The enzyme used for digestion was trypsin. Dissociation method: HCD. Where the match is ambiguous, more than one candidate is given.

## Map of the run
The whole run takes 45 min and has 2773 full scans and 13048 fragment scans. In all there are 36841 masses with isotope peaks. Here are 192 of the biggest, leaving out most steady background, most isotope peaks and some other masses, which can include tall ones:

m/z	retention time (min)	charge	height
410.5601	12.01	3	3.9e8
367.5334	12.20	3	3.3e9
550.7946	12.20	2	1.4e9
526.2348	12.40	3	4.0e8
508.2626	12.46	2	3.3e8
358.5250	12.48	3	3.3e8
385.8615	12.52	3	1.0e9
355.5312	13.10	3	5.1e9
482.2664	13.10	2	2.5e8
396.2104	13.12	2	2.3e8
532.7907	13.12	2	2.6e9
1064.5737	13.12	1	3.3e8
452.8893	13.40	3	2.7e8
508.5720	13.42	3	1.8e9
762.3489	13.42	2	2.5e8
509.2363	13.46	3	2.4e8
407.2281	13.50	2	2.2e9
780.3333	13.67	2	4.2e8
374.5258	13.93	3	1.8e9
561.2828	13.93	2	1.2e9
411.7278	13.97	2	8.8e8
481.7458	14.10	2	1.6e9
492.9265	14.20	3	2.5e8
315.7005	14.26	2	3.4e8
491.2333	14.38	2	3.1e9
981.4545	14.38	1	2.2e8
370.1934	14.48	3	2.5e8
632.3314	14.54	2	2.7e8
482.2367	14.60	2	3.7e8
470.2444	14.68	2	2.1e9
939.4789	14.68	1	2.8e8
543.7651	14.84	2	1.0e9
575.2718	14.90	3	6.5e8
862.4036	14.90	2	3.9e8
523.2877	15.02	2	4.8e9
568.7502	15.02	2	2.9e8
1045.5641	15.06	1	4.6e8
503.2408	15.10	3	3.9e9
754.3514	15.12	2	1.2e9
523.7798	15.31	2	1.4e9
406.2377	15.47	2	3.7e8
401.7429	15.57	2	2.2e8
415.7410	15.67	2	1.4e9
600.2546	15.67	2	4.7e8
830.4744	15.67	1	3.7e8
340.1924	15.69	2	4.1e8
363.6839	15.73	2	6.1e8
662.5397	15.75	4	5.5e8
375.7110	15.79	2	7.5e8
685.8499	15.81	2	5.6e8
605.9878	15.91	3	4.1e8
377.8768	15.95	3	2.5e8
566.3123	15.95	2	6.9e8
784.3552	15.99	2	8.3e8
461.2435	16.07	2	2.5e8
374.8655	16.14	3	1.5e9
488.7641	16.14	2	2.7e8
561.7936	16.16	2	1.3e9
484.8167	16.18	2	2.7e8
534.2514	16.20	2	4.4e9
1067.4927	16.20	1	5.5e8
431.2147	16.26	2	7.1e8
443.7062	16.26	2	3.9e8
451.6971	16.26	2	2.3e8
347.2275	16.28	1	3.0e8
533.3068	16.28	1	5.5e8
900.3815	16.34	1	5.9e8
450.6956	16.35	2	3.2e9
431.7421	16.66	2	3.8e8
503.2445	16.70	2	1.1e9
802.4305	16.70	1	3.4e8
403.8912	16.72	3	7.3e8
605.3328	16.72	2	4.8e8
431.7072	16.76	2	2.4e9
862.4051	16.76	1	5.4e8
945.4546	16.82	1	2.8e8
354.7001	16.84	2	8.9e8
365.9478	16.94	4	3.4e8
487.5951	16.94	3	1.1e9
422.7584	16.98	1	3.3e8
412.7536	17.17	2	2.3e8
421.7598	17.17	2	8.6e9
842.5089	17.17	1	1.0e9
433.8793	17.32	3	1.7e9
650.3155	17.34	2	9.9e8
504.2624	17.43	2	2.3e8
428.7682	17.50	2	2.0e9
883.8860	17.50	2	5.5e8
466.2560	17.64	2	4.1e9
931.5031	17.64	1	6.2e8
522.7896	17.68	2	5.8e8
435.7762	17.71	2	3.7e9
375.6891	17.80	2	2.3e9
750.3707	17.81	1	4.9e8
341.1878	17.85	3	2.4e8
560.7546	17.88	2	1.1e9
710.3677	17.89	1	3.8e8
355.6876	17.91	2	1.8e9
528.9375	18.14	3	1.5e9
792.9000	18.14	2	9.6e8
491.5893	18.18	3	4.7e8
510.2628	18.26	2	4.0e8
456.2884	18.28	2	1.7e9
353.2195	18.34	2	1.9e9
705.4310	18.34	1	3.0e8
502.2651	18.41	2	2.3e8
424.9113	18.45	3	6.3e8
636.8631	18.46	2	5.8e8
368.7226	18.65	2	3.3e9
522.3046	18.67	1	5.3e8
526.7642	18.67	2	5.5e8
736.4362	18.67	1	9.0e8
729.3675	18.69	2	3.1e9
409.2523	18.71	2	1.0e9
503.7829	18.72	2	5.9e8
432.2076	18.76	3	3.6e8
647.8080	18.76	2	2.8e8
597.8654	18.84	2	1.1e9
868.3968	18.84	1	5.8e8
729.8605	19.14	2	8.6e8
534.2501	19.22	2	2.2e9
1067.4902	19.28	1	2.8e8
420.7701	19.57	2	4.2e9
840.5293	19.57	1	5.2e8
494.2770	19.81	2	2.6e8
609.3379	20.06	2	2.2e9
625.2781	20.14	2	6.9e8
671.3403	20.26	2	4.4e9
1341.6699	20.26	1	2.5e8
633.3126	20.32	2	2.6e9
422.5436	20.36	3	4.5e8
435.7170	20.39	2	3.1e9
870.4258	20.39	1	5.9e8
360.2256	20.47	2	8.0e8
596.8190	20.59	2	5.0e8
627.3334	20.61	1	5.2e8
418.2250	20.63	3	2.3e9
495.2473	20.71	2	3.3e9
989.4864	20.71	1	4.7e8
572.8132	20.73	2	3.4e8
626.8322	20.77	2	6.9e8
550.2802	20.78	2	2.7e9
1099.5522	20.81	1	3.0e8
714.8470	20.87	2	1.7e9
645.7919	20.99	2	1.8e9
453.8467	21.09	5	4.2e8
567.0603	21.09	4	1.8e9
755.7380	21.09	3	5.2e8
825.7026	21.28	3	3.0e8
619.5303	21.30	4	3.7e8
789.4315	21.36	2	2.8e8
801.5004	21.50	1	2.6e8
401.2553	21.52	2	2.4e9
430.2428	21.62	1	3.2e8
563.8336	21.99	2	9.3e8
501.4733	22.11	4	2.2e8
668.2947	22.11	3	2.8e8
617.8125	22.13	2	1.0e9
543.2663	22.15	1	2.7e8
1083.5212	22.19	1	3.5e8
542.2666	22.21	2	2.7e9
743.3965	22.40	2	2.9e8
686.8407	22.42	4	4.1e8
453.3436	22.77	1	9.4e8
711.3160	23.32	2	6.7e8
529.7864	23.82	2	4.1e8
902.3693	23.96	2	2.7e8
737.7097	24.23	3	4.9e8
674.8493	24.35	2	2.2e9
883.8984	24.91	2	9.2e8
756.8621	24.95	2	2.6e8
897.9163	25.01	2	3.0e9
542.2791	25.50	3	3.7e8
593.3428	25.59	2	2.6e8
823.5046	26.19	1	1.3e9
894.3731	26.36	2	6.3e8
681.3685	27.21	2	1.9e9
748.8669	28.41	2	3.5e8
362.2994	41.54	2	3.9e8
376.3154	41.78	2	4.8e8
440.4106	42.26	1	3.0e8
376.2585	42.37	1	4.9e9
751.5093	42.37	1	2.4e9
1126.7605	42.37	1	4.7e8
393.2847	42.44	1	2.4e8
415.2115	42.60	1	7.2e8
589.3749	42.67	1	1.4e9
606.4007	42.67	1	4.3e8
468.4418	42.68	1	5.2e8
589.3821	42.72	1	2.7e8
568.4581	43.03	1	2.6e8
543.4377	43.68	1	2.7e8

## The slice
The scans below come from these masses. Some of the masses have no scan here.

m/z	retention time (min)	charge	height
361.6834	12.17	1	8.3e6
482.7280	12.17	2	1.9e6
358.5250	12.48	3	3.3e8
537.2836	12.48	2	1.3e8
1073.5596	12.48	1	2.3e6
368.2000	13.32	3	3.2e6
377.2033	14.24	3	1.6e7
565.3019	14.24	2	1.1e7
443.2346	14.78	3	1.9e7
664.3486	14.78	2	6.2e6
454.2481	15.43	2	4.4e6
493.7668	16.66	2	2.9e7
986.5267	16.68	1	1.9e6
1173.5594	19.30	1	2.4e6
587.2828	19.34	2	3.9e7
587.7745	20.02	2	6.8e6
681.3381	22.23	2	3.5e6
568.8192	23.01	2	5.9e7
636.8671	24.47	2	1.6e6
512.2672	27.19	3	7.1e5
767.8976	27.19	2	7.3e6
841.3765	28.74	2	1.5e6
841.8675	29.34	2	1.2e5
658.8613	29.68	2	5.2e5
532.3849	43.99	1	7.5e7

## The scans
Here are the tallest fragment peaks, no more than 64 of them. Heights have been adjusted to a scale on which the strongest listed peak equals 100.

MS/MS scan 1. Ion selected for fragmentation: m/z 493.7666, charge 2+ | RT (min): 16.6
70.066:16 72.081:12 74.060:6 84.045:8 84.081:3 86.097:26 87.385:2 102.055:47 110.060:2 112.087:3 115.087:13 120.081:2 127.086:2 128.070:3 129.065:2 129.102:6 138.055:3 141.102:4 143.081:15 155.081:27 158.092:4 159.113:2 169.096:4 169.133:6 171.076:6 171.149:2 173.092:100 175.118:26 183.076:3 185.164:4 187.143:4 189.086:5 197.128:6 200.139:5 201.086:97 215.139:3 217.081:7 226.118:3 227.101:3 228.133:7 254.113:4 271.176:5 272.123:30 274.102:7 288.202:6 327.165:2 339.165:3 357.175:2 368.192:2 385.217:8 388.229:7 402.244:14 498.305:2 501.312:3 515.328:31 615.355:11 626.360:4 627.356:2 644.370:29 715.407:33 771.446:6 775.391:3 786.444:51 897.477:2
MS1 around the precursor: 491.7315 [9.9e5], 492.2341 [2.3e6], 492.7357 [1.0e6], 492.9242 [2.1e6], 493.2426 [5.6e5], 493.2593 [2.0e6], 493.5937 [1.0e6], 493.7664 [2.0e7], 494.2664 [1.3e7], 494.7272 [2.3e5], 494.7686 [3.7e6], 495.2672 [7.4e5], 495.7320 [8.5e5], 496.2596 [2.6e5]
Matched peaks: E-18 immonium (84.045), L/I immonium (86.097), E immonium (102.055), R-17 immonium (112.087), internal-AA-28 (115.087), internal-AA (143.081), y(1)-17 (158.092), a(2) (173.092), y(1) (175.118), b(2)-18 (183.076), internal-IN-28 (200.139), b(2) (201.086), internal-IN (228.133), b(3)-18 (254.113), y(2)-17 (271.176), b(3) (272.123), y(2) (288.202), internal-EIN-18 (339.165), internal-EIN (357.175), y(3)-17 (385.217), y(3) (402.244), y(4)-17 (498.305), y(4) (515.328), y(5)-18 (626.360), y(5) (644.370), y(6) (715.407), y(7) (786.444), y(8)-18 (897.477)
First choice: AEAAEINLR
Estimated confidence: 99%
Not ruled out: -

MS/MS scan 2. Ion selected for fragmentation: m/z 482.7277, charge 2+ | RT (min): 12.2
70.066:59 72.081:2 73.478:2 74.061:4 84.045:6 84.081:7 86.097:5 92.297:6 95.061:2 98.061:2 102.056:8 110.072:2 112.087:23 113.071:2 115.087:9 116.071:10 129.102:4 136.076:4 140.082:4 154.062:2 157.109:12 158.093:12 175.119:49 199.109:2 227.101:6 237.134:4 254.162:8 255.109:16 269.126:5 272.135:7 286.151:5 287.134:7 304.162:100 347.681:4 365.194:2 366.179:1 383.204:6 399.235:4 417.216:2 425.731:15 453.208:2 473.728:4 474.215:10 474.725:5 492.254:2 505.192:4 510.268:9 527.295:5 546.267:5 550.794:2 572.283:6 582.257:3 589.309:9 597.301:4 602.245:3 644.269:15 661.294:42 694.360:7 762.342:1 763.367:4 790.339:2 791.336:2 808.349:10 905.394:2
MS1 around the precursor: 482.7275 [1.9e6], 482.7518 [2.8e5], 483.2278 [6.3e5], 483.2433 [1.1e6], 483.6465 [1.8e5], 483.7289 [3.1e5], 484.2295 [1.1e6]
Matched peaks: P immonium (70.066), E-18 immonium (84.045), E immonium (102.056), R-17 immonium (112.087), Y immonium (136.076), y(1)-18 (157.109), y(1)-17 (158.093), y(1) (175.119), internal-PE-28 (199.109), internal-PE (227.101), b(2)-17 (237.134), b(2) (254.162), y(2)-18 (286.151), y(2)-17 (287.134), y(2) (304.162), b(3)-18 (365.194), b(3)-17 (366.179), b(3) (383.204), precursor-18^2 (473.728), precursor-17^2 (474.215), internal-PEYD (505.192), b(4) (546.267), y(4) (582.257), b(5)-17 (644.269), b(5) (661.294), a(6) (762.342), b(6) (790.339), y(6) (808.349)
First choice: RPEYDER
Estimated confidence: 99%
Not ruled out: -

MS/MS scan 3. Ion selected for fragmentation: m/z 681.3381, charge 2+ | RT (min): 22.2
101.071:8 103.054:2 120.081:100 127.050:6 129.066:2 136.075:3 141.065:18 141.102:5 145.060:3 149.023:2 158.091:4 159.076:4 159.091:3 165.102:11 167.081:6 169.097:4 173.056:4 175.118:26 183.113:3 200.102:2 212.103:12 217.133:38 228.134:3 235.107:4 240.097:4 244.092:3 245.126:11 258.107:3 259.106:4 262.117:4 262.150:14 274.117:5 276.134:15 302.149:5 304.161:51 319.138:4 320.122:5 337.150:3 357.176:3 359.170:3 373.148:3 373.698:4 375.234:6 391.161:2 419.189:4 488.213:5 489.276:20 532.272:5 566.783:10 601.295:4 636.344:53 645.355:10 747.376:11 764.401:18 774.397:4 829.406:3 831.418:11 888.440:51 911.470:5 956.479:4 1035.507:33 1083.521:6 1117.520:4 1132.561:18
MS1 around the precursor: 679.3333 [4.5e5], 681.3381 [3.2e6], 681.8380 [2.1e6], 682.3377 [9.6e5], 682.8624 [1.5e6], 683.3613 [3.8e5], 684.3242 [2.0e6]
Matched peaks: Q immonium (101.071), F immonium (120.081), internal-GA (129.066), y(1)-17 (158.091), y(1) (175.118), b(2)-18 (212.103), internal-FP-28 (217.133), internal-GAV (228.134), internal-FP (245.126), internal-QF (276.134), internal-FPG (302.149), y(2) (304.161), b(3)-18 (359.170), y(10)^2 (566.783), y(7) (831.418), y(8) (888.440), y(10) (1132.561)
First choice: TQFPGAVLDEER
Estimated confidence: 85%
Not ruled out: -

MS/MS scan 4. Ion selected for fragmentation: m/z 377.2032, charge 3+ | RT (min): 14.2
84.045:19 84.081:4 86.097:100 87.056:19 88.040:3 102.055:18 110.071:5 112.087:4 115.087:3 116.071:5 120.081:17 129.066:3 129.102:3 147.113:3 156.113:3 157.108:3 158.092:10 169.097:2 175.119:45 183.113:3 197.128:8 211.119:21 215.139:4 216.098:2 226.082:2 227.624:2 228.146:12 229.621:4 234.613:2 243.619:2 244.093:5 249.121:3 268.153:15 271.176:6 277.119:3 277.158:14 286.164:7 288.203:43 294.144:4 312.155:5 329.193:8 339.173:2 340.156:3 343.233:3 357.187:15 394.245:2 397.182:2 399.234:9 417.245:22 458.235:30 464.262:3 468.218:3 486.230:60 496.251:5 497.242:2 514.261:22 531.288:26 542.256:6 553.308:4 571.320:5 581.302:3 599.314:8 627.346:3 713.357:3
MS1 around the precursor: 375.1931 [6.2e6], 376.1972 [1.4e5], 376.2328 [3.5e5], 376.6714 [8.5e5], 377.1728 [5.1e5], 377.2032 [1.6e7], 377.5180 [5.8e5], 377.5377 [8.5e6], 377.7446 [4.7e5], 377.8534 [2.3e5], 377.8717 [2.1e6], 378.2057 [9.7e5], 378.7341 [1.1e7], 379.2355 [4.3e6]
Matched peaks: E-18 immonium (84.045), L/I immonium (86.097), N immonium (87.056), E immonium (102.055), R-17 immonium (112.087), y(1)-18 (157.108), y(1)-17 (158.092), y(1) (175.119), b(2)-17 (211.119), internal-NE-28 (216.098), internal-NE-18 (226.082), b(2) (228.146), b(4)-18^2 (234.613), b(4)^2 (243.619), internal-NE (244.093), y(2)-17 (271.176), y(2) (288.203), a(3) (329.193), b(3)-18 (339.173), b(3) (357.187), y(3)-18 (399.234), y(3) (417.245), a(4) (458.235), b(4)-18 (468.218), b(4) (486.230), y(4)-17 (514.261), y(4) (531.288), a(5) (571.320), b(5)-18 (581.302), b(5) (599.314), y(5)-17 (627.346), b(6) (713.357)
First choice: AREELNEIR
Estimated confidence: 99%
Not ruled out: -

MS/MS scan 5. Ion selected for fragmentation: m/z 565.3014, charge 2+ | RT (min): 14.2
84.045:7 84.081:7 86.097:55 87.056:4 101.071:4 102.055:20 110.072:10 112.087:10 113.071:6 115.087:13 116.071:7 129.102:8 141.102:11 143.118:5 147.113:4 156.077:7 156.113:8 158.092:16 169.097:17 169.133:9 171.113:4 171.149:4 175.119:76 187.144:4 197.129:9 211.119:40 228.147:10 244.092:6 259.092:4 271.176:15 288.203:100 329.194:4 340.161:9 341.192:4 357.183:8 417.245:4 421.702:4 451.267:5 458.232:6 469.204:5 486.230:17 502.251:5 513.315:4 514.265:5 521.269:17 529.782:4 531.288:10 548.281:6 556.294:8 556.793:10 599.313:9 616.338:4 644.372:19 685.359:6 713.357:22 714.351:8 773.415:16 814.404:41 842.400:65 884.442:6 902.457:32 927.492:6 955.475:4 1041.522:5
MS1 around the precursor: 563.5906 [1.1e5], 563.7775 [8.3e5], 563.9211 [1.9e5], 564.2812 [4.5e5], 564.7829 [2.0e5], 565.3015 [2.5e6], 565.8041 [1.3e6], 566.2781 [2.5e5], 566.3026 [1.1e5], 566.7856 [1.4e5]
The same neutral mass as scan 4, in a different charge state and at about the same time. The peaks in common include that scan's b(2), b(4), b(5), b(6), y(1), y(2), y(3) and y(4).
Matched peaks: E-18 immonium (84.045), L/I immonium (86.097), N immonium (87.056), E immonium (102.055), R-17 immonium (112.087), y(1)-17 (158.092), y(1) (175.119), b(2)-17 (211.119), b(2) (228.147), internal-NE (244.092), internal-EE (259.092), y(2)-17 (271.176), y(2) (288.203), a(3) (329.194), b(3)-17 (340.161), y(3) (417.245), b(7)^2 (421.702), a(4) (458.232), b(4)-17 (469.204), b(4) (486.230), y(4)-17 (514.265), y(8)-17^2 (521.269), y(8)^2 (529.782), y(4) (531.288), precursor-18^2 (556.294), precursor-17^2 (556.793), b(5) (599.313), y(5) (644.372), a(6) (685.359), b(6) (713.357), y(6) (773.415), a(7) (814.404), b(7) (842.400), y(7)-18 (884.442), y(7) (902.457), a(8) (927.492), b(8) (955.475), y(8)-17 (1041.522)
First choice: AREELNEIR
Estimated confidence: 99%
Not ruled out: -

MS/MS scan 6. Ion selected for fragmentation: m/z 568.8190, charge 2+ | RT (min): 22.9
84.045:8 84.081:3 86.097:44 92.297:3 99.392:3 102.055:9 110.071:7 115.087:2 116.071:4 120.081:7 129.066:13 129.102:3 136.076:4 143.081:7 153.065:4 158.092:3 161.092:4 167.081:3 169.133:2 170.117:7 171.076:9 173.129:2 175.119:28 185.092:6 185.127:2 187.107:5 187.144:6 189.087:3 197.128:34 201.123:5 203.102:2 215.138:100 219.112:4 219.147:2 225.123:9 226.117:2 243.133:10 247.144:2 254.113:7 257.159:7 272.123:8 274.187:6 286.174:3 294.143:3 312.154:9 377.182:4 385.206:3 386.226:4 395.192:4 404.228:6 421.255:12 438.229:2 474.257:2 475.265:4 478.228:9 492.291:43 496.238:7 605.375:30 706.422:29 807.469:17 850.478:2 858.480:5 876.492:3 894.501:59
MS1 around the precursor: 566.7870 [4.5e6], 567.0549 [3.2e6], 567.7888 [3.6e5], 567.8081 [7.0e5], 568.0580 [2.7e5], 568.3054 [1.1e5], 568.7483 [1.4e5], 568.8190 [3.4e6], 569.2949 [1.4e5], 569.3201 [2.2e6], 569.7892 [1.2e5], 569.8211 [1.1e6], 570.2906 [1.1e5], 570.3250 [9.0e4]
Matched peaks: E-18 immonium (84.045), L/I immonium (86.097), a(1) (102.055), F immonium (120.081), y(1)-17 (158.092), internal-ST-28 (161.092), internal-ST-18 (171.076), internal-IS-28 (173.129), y(1) (175.119), internal-TT-18 (185.092), internal-IA (185.127), internal-ST (189.087), internal-IS (201.123), internal-TT (203.102), a(2) (215.138), internal-AF (219.112), internal-FV-28 (219.147), b(2)-18 (225.123), b(2) (243.133), internal-FV (247.144), y(2)-17 (257.159), y(2) (274.187), internal-TIA (286.174), b(3)-18 (312.154), y(3)-17 (404.228), y(3) (421.255), y(4)-17 (475.265), y(4) (492.291), y(5) (605.375), y(6) (706.422), y(7) (807.469), y(8)-18 (876.492), y(8) (894.501)
First choice: EISTTIAFVR
Estimated confidence: 50%
Not ruled out: ELSTTIAFVR - 50%
Mass alone cannot separate the I and L versions.

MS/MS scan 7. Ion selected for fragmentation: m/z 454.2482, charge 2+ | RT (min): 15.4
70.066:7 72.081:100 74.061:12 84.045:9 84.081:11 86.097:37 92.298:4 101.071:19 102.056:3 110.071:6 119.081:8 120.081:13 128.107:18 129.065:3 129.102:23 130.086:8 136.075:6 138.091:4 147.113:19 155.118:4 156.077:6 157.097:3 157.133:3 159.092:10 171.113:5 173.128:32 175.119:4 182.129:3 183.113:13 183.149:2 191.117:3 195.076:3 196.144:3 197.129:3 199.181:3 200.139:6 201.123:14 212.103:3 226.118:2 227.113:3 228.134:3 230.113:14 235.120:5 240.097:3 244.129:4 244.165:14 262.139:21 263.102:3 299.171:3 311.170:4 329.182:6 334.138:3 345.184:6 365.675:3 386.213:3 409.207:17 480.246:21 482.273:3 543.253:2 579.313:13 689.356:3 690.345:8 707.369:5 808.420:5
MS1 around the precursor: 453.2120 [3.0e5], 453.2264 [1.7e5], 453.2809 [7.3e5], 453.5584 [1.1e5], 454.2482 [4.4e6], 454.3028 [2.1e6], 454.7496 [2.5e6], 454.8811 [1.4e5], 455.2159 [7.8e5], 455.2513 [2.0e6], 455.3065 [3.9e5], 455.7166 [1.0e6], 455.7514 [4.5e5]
Matched peaks: V immonium (72.081), T immonium (74.061), Q-17 immonium (84.045), K-17 immonium (84.081), Q immonium (101.071), F immonium (120.081), y(1)-18 (129.102), y(1)-17 (130.086), y(1) (147.113), internal-VA (171.113), a(2) (173.128), b(2)-18 (183.113), internal-QV-28 (200.139), b(2) (201.123), internal-TQ-18 (212.103), internal-QV (228.134), internal-TQ (230.113), y(2)-18 (244.129), y(2) (262.139), internal-FD (263.102), internal-QVA (299.171), b(3)-18 (311.170), b(3) (329.182), internal-AFD (334.138), y(6)-18^2 (345.184), y(3) (409.207), y(4) (480.246), y(5) (579.313), y(6)-18 (689.356), y(6)-17 (690.345), y(6) (707.369), y(7) (808.420)
First choice: VTQVAFDK
Estimated confidence: 99%
Not ruled out: -

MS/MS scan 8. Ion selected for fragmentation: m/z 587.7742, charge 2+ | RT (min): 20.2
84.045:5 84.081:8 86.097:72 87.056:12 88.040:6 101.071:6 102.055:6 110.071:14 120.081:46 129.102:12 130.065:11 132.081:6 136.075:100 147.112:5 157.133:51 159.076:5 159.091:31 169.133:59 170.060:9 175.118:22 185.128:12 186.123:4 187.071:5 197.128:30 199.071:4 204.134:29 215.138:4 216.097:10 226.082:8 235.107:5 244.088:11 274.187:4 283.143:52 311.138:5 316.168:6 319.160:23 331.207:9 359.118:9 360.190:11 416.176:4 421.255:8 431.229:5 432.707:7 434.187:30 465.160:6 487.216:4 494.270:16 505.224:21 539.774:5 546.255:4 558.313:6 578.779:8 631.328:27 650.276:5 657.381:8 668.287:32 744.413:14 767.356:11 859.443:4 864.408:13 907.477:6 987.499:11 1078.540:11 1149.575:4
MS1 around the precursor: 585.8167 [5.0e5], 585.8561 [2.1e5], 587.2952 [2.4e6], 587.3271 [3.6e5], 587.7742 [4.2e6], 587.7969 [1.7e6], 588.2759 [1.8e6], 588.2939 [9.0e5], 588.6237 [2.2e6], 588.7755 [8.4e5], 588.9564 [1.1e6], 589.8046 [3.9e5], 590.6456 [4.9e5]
Matched peaks: K-17 immonium (84.081), D immonium (88.040), F immonium (120.081), y(1)-18 (129.102), Y immonium (136.075), y(1) (147.112), y(2)-18 (186.123), y(2) (204.134), a(2) (283.143), b(2) (311.138), y(3) (319.160), internal-AN[Deamidated]DG (359.118), internal-PVY (360.190), y(4)-18 (416.176), internal-PVYA (431.229), y(8)^2 (432.707), y(4) (434.187), internal-YAN[Deamidated]D (465.160), y(5)-18 (487.216), y(5) (505.224), internal-PVYAN[Deamidated] (546.255), y(6)-18 (650.276), y(6) (668.287), y(7) (767.356), y(8) (864.408)
First choice: YFPVYAN[Deamidated]DGK
Estimated confidence: 99%
Not ruled out: -

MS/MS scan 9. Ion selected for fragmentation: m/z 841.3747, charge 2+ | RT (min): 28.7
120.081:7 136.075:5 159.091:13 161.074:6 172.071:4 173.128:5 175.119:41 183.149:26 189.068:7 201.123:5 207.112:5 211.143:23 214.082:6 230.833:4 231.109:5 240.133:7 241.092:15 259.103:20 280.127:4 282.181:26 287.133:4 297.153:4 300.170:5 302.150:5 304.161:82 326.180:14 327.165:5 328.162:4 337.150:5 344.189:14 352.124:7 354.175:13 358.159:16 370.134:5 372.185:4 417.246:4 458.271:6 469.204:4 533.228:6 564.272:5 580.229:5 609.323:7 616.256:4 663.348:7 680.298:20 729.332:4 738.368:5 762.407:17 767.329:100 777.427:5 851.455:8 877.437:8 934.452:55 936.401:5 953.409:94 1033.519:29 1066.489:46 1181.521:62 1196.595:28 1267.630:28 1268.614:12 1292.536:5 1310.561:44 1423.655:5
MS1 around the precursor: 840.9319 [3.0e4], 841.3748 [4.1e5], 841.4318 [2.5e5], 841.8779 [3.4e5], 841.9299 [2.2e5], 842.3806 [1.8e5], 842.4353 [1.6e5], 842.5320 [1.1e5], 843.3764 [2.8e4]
Matched peaks: F immonium (120.081), W immonium (159.091), b(3) (172.071), internal-SL-28 (173.128), y(1) (175.119), internal-SL (201.123), a(4) (231.109), b(4)-18 (241.092), b(4) (259.103), y(2)-17 (287.133), internal-LW (300.170), y(2) (304.161), a(5) (344.189), b(5)-18 (354.175), internal-LED (358.159), b(5) (372.185), y(4) (533.228), b(7) (616.256), y(5) (680.298), b(8) (729.332), y(6) (767.329), y(7) (953.409), y(8) (1066.489), y(9) (1181.521), y(10) (1310.561), y(11) (1423.655)
First choice: GGGSLEDLWSFNDER
Estimated confidence: 99%
Not ruled out: -
Looks chimeric with: GFPLAYVGDVVGTGSSR, 2+, precursor 841.43. Ions: b(3) (302.150), y(6) (564.272), y(8) (762.407), y(9) (877.437), y(10) (934.452), y(11) (1033.519), y(12) (1196.595), y(13) (1267.630)

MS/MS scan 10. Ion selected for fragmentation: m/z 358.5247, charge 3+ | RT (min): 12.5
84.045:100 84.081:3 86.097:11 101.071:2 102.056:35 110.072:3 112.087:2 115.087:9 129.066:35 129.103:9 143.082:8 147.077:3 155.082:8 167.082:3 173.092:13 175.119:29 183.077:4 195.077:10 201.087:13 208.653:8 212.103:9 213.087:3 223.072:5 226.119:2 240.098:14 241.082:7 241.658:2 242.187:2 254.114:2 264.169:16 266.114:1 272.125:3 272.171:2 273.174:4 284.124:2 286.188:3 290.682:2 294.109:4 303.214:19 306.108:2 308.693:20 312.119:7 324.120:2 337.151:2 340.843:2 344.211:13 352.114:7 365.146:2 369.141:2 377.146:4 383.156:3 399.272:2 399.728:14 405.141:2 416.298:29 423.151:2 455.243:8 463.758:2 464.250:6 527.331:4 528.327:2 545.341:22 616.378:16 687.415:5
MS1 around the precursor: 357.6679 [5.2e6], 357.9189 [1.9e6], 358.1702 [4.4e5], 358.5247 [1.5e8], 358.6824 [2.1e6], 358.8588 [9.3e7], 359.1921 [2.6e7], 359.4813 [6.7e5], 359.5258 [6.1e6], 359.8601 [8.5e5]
Matched peaks: E-18 immonium (84.045), K-17 immonium (84.081), L/I immonium (86.097), Q immonium (101.071), a(1) (102.056), R-17 immonium (112.087), internal-AA-28 (115.087), internal-AA (143.082), internal-EA-28 (173.092), y(1) (175.119), internal-EA-18 (183.077), internal-EA (201.087), y(3)^2 (208.653), b(2)-18 (240.098), b(2)-17 (241.082), internal-LK (242.187), internal-EAA-18 (254.114), y(4)-18^2 (264.169), internal-EAA (272.125), y(4)^2 (273.174), y(2)-17 (286.188), y(2) (303.214), y(5)^2 (308.693), y(6)^2 (344.211), b(3)-18 (369.141), y(3)-17 (399.272), y(7)-18^2 (399.728), y(3) (416.298), y(8)-18^2 (463.758), y(8)-17^2 (464.250), y(4)-18 (527.331), y(4) (545.341), y(5) (616.378), y(6) (687.415)
First choice: EQEAAELKR
Estimated confidence: 99%
Not ruled out: -

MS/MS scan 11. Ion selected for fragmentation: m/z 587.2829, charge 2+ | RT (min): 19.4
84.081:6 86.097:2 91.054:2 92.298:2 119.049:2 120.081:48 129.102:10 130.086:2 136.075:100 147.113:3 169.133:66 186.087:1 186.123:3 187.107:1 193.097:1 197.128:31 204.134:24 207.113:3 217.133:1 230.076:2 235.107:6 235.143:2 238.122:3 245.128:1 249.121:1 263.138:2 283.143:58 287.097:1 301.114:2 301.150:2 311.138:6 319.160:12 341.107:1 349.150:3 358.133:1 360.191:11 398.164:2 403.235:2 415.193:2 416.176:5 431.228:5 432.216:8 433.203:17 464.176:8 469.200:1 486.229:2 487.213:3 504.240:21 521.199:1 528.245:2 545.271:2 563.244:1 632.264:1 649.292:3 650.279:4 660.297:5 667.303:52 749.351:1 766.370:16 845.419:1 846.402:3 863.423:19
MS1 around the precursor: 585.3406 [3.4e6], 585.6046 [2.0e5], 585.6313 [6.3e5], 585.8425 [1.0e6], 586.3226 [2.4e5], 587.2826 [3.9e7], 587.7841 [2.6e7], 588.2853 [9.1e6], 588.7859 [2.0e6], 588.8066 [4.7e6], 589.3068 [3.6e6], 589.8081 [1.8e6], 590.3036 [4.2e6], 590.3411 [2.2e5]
Relative to scan 8, this peptide measures about 0.98 Da lighter. Shared peaks include scan 8's b(2), y(1), y(2) and y(3). Moved by the same mass: that scan's y(4) to 433.203, y(5) to 504.240, y(6) to 667.303, y(7) to 766.370, y(8) to 863.423.
Matched peaks: K-17 immonium (84.081), F immonium (120.081), y(1)-18 (129.102), y(1)-17 (130.086), Y immonium (136.075), y(1) (147.113), internal-PV-28 (169.133), internal-AN (186.087), y(2)-18 (186.123), y(2)-17 (187.107), internal-PV (197.128), y(2) (204.134), internal-YA-28 (207.113), internal-FP-28 (217.133), internal-ND (230.076), internal-YA (235.107), internal-VY-28 (235.143), internal-FP (245.128), internal-VY (263.138), a(2) (283.143), internal-NDG (287.097), internal-AND (301.114), y(3)-18 (301.150), b(2) (311.138), y(3) (319.160), internal-YAN (349.150), internal-ANDG (358.133), internal-PVY (360.191), y(4)-18 (415.193), y(4)-17 (416.176), internal-PVYA (431.228), y(8)^2 (432.216), y(4) (433.203), internal-YAND (464.176), y(5)-18 (486.229), y(5)-17 (487.213), y(5) (504.240), internal-PVYAN (545.271), y(6)-18 (649.292), y(6)-17 (650.279), internal-PVYAND (660.297), y(6) (667.303), y(7)-17 (749.351), y(7) (766.370), y(8)-18 (845.419), y(8)-17 (846.402), y(8) (863.423)
First choice: YFPVYANDGK
Estimated confidence: 99%
Not ruled out: -

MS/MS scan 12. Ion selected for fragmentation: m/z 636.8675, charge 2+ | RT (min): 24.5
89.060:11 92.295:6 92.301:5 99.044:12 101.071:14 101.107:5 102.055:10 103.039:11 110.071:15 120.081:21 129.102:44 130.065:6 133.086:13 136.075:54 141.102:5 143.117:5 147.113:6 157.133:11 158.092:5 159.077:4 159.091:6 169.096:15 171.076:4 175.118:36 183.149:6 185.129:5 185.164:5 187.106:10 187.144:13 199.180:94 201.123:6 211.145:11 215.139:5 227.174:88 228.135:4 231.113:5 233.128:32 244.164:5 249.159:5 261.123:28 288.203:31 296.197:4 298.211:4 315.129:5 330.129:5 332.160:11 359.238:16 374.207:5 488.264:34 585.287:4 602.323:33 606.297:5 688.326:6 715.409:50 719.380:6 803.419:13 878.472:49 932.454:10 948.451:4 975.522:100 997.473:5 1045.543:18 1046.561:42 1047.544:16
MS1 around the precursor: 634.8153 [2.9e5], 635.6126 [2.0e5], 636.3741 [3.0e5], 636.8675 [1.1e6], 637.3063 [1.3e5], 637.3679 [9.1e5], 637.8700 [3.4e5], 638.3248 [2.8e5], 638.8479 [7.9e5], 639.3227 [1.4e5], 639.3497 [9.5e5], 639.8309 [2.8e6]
Matched peaks: E immonium (102.055), Y immonium (136.075), internal-AP-28 (141.102), internal-LA-28 (157.133), y(1)-17 (158.092), internal-AP (169.096), y(1) (175.118), internal-LA (185.129), a(2) (199.180), b(2) (227.174), internal-IN (228.135), internal-PY-28 (233.128), internal-PY (261.123), y(2) (288.203), b(3) (298.211), internal-NEA (315.129), internal-APY (332.160), y(3) (359.238), internal-PYI (374.207), y(8)^2 (488.264), y(5) (602.323), internal-PYINEA (688.326), y(6) (715.409), y(7) (878.472), y(8) (975.522), y(9) (1046.561)
First choice: ILAPYINEAIR
Estimated confidence: 99%
Not ruled out: -

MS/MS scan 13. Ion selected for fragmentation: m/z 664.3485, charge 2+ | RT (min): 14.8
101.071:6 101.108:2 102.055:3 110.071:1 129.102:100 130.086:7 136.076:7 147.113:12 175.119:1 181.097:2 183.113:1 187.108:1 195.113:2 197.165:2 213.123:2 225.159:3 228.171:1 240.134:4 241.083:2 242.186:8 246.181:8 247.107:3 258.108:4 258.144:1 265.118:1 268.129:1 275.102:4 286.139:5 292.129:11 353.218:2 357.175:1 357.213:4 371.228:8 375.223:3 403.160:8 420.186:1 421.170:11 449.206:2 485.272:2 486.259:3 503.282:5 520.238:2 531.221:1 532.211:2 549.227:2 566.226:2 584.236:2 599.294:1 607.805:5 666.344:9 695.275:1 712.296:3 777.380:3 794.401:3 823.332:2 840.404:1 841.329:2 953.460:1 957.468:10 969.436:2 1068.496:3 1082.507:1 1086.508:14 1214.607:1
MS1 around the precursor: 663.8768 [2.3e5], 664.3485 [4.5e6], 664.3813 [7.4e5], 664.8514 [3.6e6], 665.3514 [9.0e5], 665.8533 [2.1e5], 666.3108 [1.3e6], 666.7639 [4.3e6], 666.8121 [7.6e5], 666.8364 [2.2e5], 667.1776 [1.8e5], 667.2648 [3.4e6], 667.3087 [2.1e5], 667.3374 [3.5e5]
Matched peaks: Q immonium (101.071), K immonium (101.108), E immonium (102.055), y(1)-18 (129.102), y(1)-17 (130.086), Y immonium (136.076), y(1) (147.113), b(2)-17 (225.159), y(2)-18 (228.171), b(2) (242.186), y(2) (246.181), b(3)-18 (353.218), internal-QEV (357.175), y(3)-18 (357.213), b(3) (371.228), y(3) (375.223), internal-EYQ-18 (403.160), internal-QYQ (420.186), internal-EYQ (421.170), y(4)-18 (485.272), y(4)-17 (486.259), y(4) (503.282), internal-YQEV (520.238), internal-QYQE (549.227), internal-EYQY (584.236), y(9)-17^2 (599.294), y(9)^2 (607.805), y(5) (666.344), y(6)-17 (777.380), y(6) (794.401), y(7) (957.468), y(8)-18 (1068.496), b(8) (1082.507), y(8) (1086.508), y(9) (1214.607)
First choice: LKEYQYQEVK
Estimated confidence: 99%
Not ruled out: -

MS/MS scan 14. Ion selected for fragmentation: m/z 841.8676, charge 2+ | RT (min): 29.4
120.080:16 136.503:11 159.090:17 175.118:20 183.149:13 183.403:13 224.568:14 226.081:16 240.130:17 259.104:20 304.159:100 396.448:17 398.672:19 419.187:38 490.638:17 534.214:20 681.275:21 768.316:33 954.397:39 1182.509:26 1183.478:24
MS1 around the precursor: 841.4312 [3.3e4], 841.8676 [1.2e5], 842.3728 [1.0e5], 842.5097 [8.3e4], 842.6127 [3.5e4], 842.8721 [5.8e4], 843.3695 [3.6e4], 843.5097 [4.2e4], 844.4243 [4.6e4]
Compared with scan 9, this peptide measures about 0.99 Da heavier. The peaks in common include that scan's b(4), y(1) and y(2). Moved by the same mass: that scan's y(4) to 534.214, y(5) to 681.275, y(6) to 768.316, y(7) to 954.397, y(9) to 1182.509.
Matched peaks: F immonium (120.080), W immonium (159.090), y(1) (175.118), b(4) (259.104), y(2) (304.159), y(3) (419.187), y(4) (534.214), y(5) (681.275), y(6) (768.316), y(7) (954.397), y(9) (1182.509)
First choice: GGGSLEDLWSFN[Deamidated]DER
Estimated confidence: 99%
Not ruled out: -

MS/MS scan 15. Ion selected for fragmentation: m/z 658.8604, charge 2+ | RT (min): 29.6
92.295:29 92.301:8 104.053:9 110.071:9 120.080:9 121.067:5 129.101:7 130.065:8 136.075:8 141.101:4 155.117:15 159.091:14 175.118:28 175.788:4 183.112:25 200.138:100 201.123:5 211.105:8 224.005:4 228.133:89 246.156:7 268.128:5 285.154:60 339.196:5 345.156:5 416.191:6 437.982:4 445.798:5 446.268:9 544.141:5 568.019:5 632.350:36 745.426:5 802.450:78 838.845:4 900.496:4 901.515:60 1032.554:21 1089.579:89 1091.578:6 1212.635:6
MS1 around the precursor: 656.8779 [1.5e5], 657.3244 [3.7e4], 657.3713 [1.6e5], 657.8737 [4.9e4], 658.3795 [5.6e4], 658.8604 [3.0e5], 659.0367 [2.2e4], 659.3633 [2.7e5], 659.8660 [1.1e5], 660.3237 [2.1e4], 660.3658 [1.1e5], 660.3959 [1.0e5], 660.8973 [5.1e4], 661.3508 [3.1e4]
Matched peaks: M immonium (104.053), W immonium (159.091), y(1) (175.118), internal-SI-18 (183.112), a(2) (200.138), internal-SI (201.123), b(2)-17 (211.105), b(2) (228.133), y(2) (246.156), b(3)-17 (268.128), b(3) (285.154), internal-GMVG (345.156), b(4) (416.191), y(4) (446.268), y(5) (632.350), y(6) (745.426), y(7) (802.450), y(8) (901.515), y(9) (1032.554), y(10) (1089.579)
First choice: NLGMVGIWSIAR
Estimated confidence: 99%
Not ruled out: -

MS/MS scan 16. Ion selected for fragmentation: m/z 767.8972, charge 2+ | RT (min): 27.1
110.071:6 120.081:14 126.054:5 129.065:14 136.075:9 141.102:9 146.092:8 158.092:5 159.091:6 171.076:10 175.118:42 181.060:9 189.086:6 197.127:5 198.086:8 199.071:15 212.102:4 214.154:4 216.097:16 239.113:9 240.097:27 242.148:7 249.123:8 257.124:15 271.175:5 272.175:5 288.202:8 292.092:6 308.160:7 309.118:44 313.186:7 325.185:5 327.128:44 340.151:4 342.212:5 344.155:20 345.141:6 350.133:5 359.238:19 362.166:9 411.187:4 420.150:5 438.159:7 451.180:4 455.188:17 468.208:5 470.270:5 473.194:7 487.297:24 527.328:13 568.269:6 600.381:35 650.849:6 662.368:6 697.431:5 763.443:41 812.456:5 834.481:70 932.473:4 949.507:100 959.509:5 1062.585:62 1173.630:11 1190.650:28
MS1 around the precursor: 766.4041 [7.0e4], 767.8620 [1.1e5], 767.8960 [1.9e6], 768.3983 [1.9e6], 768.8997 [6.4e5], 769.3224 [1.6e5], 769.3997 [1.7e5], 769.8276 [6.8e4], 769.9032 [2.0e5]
Matched peaks: Y immonium (136.075), y(1)-17 (158.092), y(1) (175.118), a(2) (189.086), internal-SQ-18 (198.086), b(2)-18 (199.071), internal-QL-28 (214.154), internal-SQ (216.097), internal-QL (242.148), internal-QQ (257.124), y(2)-17 (271.175), y(2) (288.202), internal-LQA (313.186), b(3)-18 (327.128), y(3)-17 (342.212), internal-SQQ (344.155), b(3) (345.141), internal-DAY (350.133), y(3) (359.238), b(4)-18 (455.188), y(4)-17 (470.270), b(4) (473.194), y(4) (487.297), b(5)-18 (568.269), y(5) (600.381), y(11)-18^2 (650.849), y(6) (763.443), y(7) (834.481), y(8)-17 (932.473), y(8) (949.507), y(9) (1062.585), y(10)-17 (1173.630), y(10) (1190.650)
First choice: ESQQLDAYLQALR
Estimated confidence: 99%
Not ruled out: -

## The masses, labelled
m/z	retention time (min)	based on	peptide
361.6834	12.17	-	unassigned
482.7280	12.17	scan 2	RPEYDER
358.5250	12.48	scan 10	EQEAAELKR
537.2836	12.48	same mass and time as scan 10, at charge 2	EQEAAELKR
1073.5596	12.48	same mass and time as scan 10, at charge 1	EQEAAELKR
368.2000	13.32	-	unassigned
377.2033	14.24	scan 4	AREELNEIR
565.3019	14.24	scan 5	AREELNEIR
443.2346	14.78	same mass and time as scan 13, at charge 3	LKEYQYQEVK
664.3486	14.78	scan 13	LKEYQYQEVK
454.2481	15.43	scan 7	VTQVAFDK
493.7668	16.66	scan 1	AEAAEINLR
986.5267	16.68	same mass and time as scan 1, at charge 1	AEAAEINLR
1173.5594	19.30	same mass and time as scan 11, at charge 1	YFPVYANDGK
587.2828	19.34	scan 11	YFPVYANDGK
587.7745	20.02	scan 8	YFPVYAN[Deamidated]DGK
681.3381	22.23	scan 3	TQFPGAVLDEER
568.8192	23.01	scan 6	EISTTIAFVR (I or L uncertain)
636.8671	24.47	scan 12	ILAPYINEAIR
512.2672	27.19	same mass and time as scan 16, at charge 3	ESQQLDAYLQALR
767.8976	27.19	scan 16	ESQQLDAYLQALR
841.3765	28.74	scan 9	GGGSLEDLWSFNDER
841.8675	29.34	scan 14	GGGSLEDLWSFN[Deamidated]DER
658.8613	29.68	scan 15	NLGMVGIWSIAR
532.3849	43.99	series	likely a PEG-type polymer or detergent, in a series with steps of C2H4O